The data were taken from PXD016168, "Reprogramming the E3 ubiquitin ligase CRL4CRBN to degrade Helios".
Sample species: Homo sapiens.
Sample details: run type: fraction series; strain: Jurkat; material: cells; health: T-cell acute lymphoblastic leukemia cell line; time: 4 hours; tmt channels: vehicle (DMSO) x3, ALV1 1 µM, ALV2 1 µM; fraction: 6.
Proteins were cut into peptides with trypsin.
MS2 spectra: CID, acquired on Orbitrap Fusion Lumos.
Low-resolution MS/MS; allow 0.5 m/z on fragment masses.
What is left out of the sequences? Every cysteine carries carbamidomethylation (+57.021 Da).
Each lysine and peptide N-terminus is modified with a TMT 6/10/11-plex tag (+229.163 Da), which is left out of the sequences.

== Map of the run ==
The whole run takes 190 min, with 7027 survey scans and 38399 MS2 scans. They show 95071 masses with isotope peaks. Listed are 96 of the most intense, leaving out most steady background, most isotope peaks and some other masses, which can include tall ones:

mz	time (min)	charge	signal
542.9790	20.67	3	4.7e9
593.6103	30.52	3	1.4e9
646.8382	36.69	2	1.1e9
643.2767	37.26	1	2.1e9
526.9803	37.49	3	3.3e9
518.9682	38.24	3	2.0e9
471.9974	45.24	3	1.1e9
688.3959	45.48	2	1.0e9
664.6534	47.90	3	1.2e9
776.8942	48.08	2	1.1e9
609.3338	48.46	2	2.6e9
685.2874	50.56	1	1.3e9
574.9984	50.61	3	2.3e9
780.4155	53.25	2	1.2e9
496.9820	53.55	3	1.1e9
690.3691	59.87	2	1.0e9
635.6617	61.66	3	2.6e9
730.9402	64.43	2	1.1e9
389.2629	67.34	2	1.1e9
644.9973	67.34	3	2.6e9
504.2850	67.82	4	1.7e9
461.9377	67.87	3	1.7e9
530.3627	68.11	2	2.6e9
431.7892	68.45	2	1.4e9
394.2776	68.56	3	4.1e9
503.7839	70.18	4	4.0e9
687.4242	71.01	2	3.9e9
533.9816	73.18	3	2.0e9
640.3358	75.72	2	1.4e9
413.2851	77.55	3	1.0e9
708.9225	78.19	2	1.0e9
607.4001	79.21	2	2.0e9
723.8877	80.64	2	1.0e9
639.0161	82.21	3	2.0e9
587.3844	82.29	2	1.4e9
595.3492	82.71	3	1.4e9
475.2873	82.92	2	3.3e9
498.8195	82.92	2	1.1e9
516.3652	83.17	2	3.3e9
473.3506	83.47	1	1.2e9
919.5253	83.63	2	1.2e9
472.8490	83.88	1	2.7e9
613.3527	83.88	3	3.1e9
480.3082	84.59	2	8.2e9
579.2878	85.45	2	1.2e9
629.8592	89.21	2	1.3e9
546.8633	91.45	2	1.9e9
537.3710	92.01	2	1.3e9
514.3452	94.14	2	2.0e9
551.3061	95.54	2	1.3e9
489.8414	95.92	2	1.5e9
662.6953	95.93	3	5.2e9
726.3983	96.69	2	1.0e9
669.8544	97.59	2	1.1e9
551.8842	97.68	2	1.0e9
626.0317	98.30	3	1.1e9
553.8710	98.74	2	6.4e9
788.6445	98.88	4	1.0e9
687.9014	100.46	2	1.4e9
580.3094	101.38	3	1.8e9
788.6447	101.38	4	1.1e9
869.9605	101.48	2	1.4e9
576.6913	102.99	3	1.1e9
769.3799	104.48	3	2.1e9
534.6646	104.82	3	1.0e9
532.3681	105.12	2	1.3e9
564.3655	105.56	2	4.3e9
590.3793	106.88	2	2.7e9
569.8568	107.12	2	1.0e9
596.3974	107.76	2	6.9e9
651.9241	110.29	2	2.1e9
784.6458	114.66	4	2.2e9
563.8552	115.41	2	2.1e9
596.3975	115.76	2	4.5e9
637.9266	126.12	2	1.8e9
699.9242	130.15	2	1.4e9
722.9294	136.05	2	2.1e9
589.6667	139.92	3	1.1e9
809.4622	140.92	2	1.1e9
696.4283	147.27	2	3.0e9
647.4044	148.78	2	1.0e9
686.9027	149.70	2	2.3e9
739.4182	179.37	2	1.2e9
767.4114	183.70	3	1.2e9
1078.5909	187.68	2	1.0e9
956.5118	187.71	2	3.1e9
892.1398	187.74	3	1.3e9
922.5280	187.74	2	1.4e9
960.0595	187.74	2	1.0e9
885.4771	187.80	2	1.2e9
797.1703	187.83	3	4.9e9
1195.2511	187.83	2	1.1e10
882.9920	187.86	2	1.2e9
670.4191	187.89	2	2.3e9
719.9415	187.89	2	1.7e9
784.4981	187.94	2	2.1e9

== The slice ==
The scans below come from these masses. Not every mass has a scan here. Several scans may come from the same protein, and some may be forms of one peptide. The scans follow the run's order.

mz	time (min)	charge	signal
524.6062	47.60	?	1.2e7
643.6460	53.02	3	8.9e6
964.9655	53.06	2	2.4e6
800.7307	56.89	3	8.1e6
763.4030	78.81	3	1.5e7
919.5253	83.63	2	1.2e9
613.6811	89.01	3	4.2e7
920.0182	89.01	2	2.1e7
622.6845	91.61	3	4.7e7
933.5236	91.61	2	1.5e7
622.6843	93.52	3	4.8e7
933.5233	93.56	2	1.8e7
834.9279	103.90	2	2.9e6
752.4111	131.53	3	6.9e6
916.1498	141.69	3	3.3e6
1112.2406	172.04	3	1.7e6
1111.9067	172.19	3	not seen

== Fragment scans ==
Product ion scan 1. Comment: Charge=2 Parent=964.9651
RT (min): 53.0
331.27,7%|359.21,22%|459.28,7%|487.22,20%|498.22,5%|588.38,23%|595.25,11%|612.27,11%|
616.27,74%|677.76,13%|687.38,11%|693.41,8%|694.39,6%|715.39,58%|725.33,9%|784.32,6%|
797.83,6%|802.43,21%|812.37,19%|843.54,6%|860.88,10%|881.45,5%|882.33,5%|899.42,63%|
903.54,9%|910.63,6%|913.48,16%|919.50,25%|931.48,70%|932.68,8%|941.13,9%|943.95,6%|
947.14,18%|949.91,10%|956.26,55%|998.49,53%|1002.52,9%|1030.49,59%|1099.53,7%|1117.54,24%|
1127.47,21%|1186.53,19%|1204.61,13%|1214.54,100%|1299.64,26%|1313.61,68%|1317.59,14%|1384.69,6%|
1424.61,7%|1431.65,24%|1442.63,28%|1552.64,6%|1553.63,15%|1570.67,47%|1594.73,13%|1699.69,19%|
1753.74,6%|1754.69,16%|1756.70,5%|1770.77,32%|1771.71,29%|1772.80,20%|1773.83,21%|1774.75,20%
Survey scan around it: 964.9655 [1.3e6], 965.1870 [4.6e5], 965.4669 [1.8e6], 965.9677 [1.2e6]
Peak identities:
331.27  a1
359.21  b1
459.28  a2
487.22  b2
498.22  y3
588.38  a3
595.25  y4-NH3
612.27  y4
616.27  b3
687.38  a4
715.39  b4
725.33  y5
784.32  b5-H2O
802.43  b5
812.37  y6
881.45  y7-H2O
882.33  y7-NH3
899.42  y7
903.54  a6
913.48  b6-H2O
931.48  b6
932.68  b6 M+1
956.26  precursor-H2O++
998.49  y8
1002.52  a7
1030.49  b7
1099.53  b8-H2O
1117.54  b8
1127.47  y9
1186.53  b9-H2O
1204.61  b9
1214.54  y10
1299.64  b10-H2O
1313.61  y11
1317.59  b10
1424.61  y12-H2O
1431.65  b11
1442.63  y12
1552.64  y13-H2O
1553.63  y13-NH3
1570.67  y13
1594.73  b12
1754.69  b13
Candidates, best first:
1) EQEVSEVSSLNYCR, probability 0.99

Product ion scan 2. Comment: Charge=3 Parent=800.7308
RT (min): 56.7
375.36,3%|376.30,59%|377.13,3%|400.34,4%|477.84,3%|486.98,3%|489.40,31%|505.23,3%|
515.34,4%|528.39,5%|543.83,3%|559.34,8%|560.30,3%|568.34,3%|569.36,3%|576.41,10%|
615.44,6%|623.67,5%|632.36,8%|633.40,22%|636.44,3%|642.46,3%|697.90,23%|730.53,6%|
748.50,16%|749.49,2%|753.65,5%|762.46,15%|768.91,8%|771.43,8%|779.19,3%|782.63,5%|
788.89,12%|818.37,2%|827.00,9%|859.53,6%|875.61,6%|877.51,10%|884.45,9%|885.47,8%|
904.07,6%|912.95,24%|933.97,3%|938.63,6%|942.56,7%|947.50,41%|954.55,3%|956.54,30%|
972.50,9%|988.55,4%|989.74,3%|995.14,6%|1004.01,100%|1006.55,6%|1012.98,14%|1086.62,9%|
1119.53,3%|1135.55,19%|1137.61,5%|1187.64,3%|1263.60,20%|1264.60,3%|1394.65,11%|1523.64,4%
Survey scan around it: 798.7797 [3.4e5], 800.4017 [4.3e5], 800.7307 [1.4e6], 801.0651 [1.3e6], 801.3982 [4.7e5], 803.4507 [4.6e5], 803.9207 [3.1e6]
Peak identities:
376.30  y1
377.13  y1 M+1
400.34  b2
489.40  y2
528.39  b3
559.34  y3-NH3 or b8-H2O++
568.34  b8++
569.36  y8++
576.41  y3
615.44  y4-H2O
632.36  b9++
633.40  y4
642.46  b4
697.90  b10++
730.53  y5-H2O
748.50  y5
749.49  y5 M+1
762.46  b11++
771.43  b5
827.00  b12++
859.53  y6-H2O
877.51  y6
884.45  b13++
904.07  b14-H2O++
912.95  b14++
947.50  b15-H2O++
954.55  b7-H2O
956.54  b15++
972.50  b7
988.55  y7-H2O
1004.01  b16-H2O++
1006.55  y7
1012.98  b16++
1119.53  y8-H2O
1135.55  b8
1137.61  y8
1263.60  b9
1264.60  b9 M+1
1394.65  b10
1523.64  b11
Candidates, best first:
1) AVQNENSYQMEEDGSLK, probability 0.99

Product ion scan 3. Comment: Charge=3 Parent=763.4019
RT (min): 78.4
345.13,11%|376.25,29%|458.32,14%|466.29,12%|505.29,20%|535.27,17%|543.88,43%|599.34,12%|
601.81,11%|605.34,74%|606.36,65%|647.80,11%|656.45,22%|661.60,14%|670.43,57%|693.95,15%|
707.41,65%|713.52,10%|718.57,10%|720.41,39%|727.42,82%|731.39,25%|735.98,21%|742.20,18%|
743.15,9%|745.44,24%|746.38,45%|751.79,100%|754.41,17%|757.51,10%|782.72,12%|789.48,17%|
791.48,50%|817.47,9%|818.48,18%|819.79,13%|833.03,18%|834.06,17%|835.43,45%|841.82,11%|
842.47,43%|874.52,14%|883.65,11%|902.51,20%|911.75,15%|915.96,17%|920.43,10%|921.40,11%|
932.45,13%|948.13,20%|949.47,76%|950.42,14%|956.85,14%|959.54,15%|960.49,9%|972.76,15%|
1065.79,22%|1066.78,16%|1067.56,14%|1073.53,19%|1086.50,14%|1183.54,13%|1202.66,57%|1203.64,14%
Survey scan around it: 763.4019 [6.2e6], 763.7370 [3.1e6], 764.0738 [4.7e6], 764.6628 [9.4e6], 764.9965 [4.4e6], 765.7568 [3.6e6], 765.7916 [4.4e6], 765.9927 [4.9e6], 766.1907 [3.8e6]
Peak identities:
345.13  b1
376.25  y1
458.32  b2
505.29  y2
543.88  y7++
601.81  b9++
605.34  b3
606.36  y3
670.43  b10++
693.95  y10++
707.41  y4
727.42  b11++
757.51  precursor-H2O+++
789.48  b5
791.48  b12++
817.47  y5-H2O
818.48  y5-NH3
833.03  b13-H2O++
835.43  y5
841.82  b13++
842.47  y13++
874.52  a6
902.51  b6
915.96  y14++
932.45  y6-NH3
948.13  b15-H2O++
949.47  y6
950.42  y6 M+1
959.54  b7
960.49  b7 M+1
972.76  y15++
1073.53  b8
1086.50  y7
1202.66  b9
1203.64  b9 M+1
Candidates, best first:
1) DLFPSLGNEHNQTTEK, probability 0.99

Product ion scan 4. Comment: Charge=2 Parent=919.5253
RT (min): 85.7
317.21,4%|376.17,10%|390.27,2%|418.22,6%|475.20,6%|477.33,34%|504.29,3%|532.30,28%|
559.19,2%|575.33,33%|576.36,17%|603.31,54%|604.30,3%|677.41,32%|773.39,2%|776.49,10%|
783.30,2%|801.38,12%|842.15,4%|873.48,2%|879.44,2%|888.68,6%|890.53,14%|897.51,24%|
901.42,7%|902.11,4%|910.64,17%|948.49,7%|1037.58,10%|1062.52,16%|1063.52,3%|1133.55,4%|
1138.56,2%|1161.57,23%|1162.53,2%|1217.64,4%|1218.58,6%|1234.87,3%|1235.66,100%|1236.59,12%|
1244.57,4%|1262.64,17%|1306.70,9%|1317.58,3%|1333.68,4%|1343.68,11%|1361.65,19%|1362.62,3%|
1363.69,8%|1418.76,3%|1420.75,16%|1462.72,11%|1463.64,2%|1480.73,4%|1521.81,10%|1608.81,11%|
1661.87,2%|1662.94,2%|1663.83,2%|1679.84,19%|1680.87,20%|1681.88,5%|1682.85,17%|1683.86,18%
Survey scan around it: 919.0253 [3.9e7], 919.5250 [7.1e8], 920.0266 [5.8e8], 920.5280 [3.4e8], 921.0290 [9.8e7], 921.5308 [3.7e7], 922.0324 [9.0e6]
Peak identities:
317.21  b1
376.17  y1
390.27  a2
418.22  b2
475.20  b3
477.33  y2
504.29  a4
532.30  b4
559.19  y3-NH3
575.33  a5
576.36  y3
603.31  b5
604.30  b5 M+1
677.41  y4
773.39  a7
776.49  y5
783.30  b7-H2O
801.38  b7
873.48  y6-NH3
890.53  y6
910.64  precursor-H2O++
948.49  b8
1037.58  y7
1062.52  b9
1063.52  b9 M+1
1133.55  a10
1138.56  y8
1161.57  b10
1162.53  b10 M+1
1217.64  y9-H2O
1218.58  y9-NH3
1235.66  y9
1236.59  y9 M+1
1244.57  b11-H2O
1262.64  b11
1306.70  y10
1333.68  a12
1343.68  b12-H2O
1361.65  b12
1362.62  b12 M+1
1363.69  y11
1420.75  y12
1462.72  b13
1463.64  b13 M+1
1521.81  y13
Candidates, best first:
1) STGGAPTFNVTVTK, probability 0.99

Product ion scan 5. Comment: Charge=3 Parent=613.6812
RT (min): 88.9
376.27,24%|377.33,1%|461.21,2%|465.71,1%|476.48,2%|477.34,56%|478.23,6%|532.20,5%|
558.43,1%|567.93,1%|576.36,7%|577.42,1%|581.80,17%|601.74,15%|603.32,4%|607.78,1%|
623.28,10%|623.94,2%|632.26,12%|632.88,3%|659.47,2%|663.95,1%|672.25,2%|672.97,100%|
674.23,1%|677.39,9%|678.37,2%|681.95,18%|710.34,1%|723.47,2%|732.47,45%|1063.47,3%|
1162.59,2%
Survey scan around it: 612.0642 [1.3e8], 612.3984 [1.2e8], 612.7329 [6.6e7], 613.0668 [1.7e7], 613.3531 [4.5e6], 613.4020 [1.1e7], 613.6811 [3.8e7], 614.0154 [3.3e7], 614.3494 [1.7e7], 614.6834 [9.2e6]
Compared with scan 4, the neutral mass is about 0.99 Da heavier. Recurring here: that scan's b5, y1, y2, y3 and y4.
Peak identities:
376.27  y1
377.33  y1 M+1
477.34  y2
478.23  y2 M+1
576.36  y3
577.42  y3 M+1
581.80  b10++
603.32  b5
623.28  b11-H2O++
632.26  b11++
672.97  b12-H2O++
677.39  y4
678.37  y4 M+1
681.95  b12++
732.47  b13++
1063.47  b9
1162.59  b10
Candidates, best first:
1) STGGAPTFN[Deamidated]VTVTK, probability 0.90

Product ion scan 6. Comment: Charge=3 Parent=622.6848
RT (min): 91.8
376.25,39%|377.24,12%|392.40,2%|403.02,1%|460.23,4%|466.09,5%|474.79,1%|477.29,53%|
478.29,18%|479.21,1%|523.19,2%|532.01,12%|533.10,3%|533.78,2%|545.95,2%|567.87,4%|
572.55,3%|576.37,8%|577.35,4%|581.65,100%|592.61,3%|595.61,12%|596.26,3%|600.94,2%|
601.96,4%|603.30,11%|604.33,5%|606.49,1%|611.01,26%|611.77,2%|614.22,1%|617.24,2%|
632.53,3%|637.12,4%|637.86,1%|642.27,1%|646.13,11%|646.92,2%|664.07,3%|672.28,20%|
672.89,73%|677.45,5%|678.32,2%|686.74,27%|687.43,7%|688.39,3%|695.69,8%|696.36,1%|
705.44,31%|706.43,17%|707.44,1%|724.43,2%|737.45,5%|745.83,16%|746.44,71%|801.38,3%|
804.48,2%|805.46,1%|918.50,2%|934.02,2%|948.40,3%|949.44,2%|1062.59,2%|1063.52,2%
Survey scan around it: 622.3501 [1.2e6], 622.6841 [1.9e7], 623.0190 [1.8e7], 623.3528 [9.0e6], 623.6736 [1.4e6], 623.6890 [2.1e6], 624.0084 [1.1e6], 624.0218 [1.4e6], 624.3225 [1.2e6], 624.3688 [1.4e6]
Against scan 4, the neutral mass is about 28.00 Da heavier. Shared peaks include that scan's b5, b7, b8, y1, y2 and y3. Moved by the same mass: that scan's y4 to 705.44.
Peak identities:
376.25  y1
377.24  y1 M+1
477.29  y2
478.29  y2 M+1
532.01  b9++
576.37  y3
581.65  b10++
603.30  b5
604.33  b5 M+1
632.53  y9++
646.13  b11++
672.28  a6
705.44  y4
706.43  y4 M+1
745.83  b13++
801.38  b7
948.40  b8
949.44  b8 M+1
Candidates, best first:
1) STGGAPTFNVT[Formyl]VTK, probability 0.90

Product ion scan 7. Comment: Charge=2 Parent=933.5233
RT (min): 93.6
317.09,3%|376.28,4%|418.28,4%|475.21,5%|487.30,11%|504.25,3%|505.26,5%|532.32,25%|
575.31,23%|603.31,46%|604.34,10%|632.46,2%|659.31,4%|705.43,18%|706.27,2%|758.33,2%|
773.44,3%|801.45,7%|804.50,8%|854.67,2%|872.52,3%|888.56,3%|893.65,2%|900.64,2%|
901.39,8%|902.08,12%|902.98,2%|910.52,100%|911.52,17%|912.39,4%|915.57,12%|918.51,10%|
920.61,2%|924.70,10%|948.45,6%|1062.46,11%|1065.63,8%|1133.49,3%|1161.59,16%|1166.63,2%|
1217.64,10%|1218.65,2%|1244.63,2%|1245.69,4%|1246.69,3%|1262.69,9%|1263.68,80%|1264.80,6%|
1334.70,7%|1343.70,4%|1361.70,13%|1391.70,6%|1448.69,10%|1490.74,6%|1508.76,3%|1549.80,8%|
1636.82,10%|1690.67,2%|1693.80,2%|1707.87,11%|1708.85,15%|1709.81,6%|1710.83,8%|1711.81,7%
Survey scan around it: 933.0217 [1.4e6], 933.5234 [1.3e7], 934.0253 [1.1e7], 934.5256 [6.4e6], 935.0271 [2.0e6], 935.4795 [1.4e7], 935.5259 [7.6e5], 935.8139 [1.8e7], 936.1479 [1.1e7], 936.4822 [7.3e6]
The same neutral mass as scan 6, in a different charge state, but 2 min later. A modification may sit on another residue here, which would move the fragments between the two sites. The peaks in common include that scan's b5, b7, b8, y1, y4 and y9++.
Peak identities:
317.09  b1
376.28  y1
418.28  b2
475.21  b3
487.30  y2-H2O
504.25  a4
505.26  y2
532.32  b4
575.31  a5
603.31  b5
604.34  y3
632.46  y9++
705.43  y4
706.27  y4 M+1
773.44  a7
801.45  b7
804.50  y5
900.64  y6-H2O
918.51  y6
924.70  precursor-H2O++
948.45  b8
1062.46  b9
1065.63  y7
1161.59  b10
1166.63  y8
1244.63  b11-H2O
1262.69  b11
1263.68  y9
1264.80  y9 M+1
1334.70  y10
1343.70  b12-H2O
1361.70  b12
1391.70  y11
1448.69  y12
1490.74  b13
1549.80  y13
Candidates, best first:
1) STGGAPTFNVTVT[Formyl]K, probability 0.90

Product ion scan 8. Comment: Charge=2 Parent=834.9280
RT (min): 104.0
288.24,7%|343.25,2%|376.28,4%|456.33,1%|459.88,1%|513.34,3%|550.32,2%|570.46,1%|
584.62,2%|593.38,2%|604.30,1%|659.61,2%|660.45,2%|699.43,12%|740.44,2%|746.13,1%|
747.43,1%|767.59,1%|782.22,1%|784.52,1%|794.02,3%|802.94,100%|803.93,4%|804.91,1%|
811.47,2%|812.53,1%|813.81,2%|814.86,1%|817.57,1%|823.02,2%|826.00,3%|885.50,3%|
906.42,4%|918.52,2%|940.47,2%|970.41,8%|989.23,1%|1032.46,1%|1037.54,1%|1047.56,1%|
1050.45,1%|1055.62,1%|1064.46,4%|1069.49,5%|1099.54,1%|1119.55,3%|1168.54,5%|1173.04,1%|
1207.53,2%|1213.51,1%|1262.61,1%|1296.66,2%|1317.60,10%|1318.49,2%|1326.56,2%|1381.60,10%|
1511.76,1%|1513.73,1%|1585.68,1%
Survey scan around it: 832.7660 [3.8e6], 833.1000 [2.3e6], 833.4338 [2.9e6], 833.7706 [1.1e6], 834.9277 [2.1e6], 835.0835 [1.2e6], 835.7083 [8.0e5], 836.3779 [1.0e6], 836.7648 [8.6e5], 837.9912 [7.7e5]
Peak identities:
288.24  y2
699.43  b4
826.00  precursor-H2O++
885.50  b6
970.41  y8
1119.55  b8
1381.60  b10
Candidates, best first:
1) LLQDGEFSM[Oxidation]DLR, probability 0.99

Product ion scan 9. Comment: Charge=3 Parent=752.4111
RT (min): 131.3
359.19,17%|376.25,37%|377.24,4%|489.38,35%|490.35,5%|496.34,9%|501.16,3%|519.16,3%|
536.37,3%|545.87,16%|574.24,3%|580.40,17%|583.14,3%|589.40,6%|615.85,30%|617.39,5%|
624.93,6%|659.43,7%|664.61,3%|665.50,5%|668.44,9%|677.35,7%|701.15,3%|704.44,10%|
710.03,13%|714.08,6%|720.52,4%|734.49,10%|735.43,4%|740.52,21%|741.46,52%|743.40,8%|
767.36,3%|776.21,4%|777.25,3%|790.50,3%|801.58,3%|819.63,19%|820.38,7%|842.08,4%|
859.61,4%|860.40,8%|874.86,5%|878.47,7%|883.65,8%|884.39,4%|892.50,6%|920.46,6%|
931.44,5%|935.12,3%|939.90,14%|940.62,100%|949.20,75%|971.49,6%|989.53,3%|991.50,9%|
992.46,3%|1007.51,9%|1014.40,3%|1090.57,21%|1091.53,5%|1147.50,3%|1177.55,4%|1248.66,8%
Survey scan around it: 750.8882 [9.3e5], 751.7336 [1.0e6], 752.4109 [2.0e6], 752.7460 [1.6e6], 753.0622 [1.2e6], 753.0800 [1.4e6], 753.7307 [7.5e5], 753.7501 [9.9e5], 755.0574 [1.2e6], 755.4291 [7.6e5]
Peak identities:
359.19  y1-NH3
376.25  y1
489.38  y2
490.35  y2 M+1
496.34  b7++
545.87  b8++
580.40  b9-H2O++
589.40  b9++
615.85  b10-H2O++
617.39  y3
668.44  b11++
704.44  y4
710.03  b12-H2O++
819.63  y5 or b14++
860.40  b6-H2O
878.47  b6
920.46  y6
939.90  y16++
940.62  b16++
989.53  y7-H2O
991.50  b7
992.46  b7 M+1
1007.51  y7
1090.57  b8
1091.53  b8 M+1
1177.55  b9
1248.66  b10
Candidates, best first:
1) FVSGEEIVSASTDSQLK, probability 0.99

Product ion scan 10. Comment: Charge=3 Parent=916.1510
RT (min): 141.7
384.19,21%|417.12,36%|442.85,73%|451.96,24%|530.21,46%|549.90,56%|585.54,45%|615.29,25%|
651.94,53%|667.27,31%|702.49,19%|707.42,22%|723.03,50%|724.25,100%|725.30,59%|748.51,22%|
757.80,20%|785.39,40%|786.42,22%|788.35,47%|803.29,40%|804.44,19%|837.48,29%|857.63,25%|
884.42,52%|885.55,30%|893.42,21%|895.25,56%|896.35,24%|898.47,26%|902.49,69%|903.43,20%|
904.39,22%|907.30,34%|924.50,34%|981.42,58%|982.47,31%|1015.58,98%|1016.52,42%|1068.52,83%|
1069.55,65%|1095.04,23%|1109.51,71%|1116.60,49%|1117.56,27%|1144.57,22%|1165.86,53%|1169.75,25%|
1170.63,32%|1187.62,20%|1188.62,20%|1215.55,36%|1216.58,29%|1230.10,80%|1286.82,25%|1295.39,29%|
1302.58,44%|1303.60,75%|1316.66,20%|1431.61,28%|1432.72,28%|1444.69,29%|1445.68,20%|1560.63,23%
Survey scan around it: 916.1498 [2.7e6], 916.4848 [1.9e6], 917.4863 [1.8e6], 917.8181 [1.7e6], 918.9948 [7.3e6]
Peak identities:
417.12  y3
530.21  y4
615.29  b4
651.94  y12++
667.27  y5
707.42  y13-H2O++ or y6-NH3
723.03  b12++
724.25  y6
725.30  y6 M+1
785.39  b6-H2O
786.42  b6-H2O M+1
803.29  b6
804.44  b6 M+1
837.48  y7
884.42  b7-H2O
885.55  b7-H2O M+1
902.49  b7
903.43  b7 M+1
924.50  y8
981.42  y9
982.47  y9 M+1
1015.58  b8
1016.52  b8 M+1
1068.52  y10
1069.55  y10 M+1
1109.51  b20++
1116.60  b9
1117.56  b9 M+1
1165.86  b21++
1170.63  b10-NH3
1187.62  b10
1215.55  y11
1216.58  y11 M+1
1230.10  b22++
1286.82  b23++
1302.58  y12
1431.61  y13
1432.72  y13 M+1
1444.69  b12
1445.68  b12 M+1
Candidates, best first:
1) NLSASTVLTAQESFSGSLGHLQNR, probability 0.99

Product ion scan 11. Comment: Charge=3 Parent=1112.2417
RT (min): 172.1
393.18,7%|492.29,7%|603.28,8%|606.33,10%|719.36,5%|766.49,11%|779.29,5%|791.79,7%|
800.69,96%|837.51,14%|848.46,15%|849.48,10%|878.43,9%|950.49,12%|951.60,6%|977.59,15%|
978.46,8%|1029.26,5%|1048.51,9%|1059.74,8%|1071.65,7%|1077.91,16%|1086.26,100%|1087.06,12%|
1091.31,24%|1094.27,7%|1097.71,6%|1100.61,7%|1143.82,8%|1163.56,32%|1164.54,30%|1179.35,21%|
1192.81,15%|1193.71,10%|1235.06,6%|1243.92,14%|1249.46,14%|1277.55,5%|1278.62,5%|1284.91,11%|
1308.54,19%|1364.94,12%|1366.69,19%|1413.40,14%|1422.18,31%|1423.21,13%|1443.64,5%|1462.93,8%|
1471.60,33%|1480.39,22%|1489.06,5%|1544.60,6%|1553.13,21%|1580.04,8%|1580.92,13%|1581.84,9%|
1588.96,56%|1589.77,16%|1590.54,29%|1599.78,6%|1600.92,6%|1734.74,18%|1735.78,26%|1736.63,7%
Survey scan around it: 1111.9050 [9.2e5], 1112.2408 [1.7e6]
Peak identities:
393.18  b1
492.29  b2
603.28  y3
606.33  b3
719.36  b4
766.49  y4
800.69  y11++
837.51  y5
848.46  b5
849.48  b5 M+1
950.49  y6
951.60  y6 M+1
977.59  b6
978.46  b6 M+1
1029.26  y15++
1048.51  b7
1071.65  b16++
1086.26  y16++
1163.56  b8
1164.54  b8 M+1
1193.71  y8
1235.06  y19-H2O++
1243.92  y19++
1249.46  b19++
1278.62  b9
1284.91  b20++
1308.54  y20++
1366.69  b21++
1413.40  y22-H2O++
1422.18  y22++
1462.93  y23-H2O++
1471.60  y23++
1480.39  b23++
1599.78  y11
1600.92  y11 M+1
1735.78  b13
1736.63  b13 M+1
Candidates, best first:
1) YVNLEEADN[Deamidated]QTLDSYRNEIAYLNK, probability 0.75
2) YVNLEEADNQ[Deamidated]TLDSYRNEIAYLNK, probability 0.10

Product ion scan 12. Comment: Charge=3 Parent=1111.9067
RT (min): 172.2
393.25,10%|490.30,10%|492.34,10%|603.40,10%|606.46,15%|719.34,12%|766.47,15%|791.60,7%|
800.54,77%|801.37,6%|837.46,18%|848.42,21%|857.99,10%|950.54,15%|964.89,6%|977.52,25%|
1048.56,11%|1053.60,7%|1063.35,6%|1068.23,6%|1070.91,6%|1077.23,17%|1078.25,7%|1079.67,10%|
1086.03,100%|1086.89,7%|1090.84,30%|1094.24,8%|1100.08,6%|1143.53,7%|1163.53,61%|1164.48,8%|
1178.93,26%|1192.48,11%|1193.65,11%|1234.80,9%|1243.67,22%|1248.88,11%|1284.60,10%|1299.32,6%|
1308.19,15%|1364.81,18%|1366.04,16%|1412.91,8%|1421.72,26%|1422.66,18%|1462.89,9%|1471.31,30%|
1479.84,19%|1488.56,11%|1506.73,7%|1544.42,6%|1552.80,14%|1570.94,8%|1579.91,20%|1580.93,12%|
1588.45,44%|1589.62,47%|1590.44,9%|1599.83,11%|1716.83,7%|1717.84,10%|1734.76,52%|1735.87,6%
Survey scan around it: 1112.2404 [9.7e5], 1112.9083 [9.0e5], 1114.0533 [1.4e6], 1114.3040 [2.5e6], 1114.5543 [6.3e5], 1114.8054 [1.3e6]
Peak identities:
393.25  b1
490.30  y2
492.34  b2
603.40  y3
719.34  b4
766.47  y4
800.54  y11++
837.46  y5
848.42  b5
857.99  y12++
950.54  y6
964.89  y14++
977.52  b6
1048.56  b7
1070.91  b16++
1077.23  y16-H2O++
1079.67  y7
1086.03  y16++
1143.53  y17++
1163.53  b8
1164.48  b8 M+1
1178.93  y18++
1192.48  b18++
1193.65  y8
1234.80  y19-H2O++
1243.67  y19++
1248.88  b19++
1284.60  b20++
1299.32  y20-H2O++
1308.19  y20++
1364.81  y21++
1412.91  y22-H2O++
1421.72  y22++
1471.31  y23++
1479.84  b23++
1506.73  b11
1599.83  y11
1716.83  b13-H2O
1734.76  b13
1735.87  b13 M+1
Candidates, best first:
1) YVNLEEADNQTLDSYRNEIAYLNK, probability 0.99

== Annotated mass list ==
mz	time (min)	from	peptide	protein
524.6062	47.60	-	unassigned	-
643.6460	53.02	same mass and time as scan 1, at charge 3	EQEVSEVSSLNYCR	RLF
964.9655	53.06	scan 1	EQEVSEVSSLNYCR	RLF
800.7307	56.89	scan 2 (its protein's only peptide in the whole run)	AVQNENSYQMEEDGSLK	SENP5 (rests on one peptide)
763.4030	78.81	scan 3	DLFPSLGNEHNQTTEK	RLF
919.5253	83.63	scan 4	STGGAPTFNVTVTK	PFN1
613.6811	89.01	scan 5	STGGAPTFN[Deamidated]VTVTK	PFN1
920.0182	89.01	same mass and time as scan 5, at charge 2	STGGAPTFN[Deamidated]VTVTK	PFN1
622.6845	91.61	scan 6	STGGAPTFNVT[Formyl]VTK	PFN1
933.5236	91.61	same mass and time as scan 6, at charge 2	STGGAPTFNVT[Formyl]VTK	PFN1
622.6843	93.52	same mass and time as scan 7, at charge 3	STGGAPTFNVTVT[Formyl]K	PFN1
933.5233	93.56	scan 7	STGGAPTFNVTVT[Formyl]K	PFN1
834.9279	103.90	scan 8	LLQDGEFSM[Oxidation]DLR	PFN1
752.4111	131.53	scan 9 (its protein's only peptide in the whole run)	FVSGEEIVSASTDSQLK	COP1 (rests on one peptide)
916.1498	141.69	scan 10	NLSASTVLTAQESFSGSLGHLQNR	TTK
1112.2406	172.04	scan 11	YVNLEEADN[Deamidated]QTLDSYRNEIAYLNK (uncertain)	TTK
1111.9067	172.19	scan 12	YVNLEEADNQTLDSYRNEIAYLNK	TTK

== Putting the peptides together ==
- Scans 1 and 3: 2 peptides of Zinc finger protein Rlf (RLF, Q13129). These scans cover residues 62-75 and 992-1007 of its 1914 residues.
- Scans 4, 5, 6, 7 and 8: 2 peptides of Profilin-1 (PFN1, P07737). These scans cover residues 78-89 and 92-105 of its 140 residues.
- Scans 10, 11 and 12: 2 peptides of Dual specificity protein kinase TTK (TTK, P33981). These scans cover residues 202-225 and 554-577 of its 857 residues.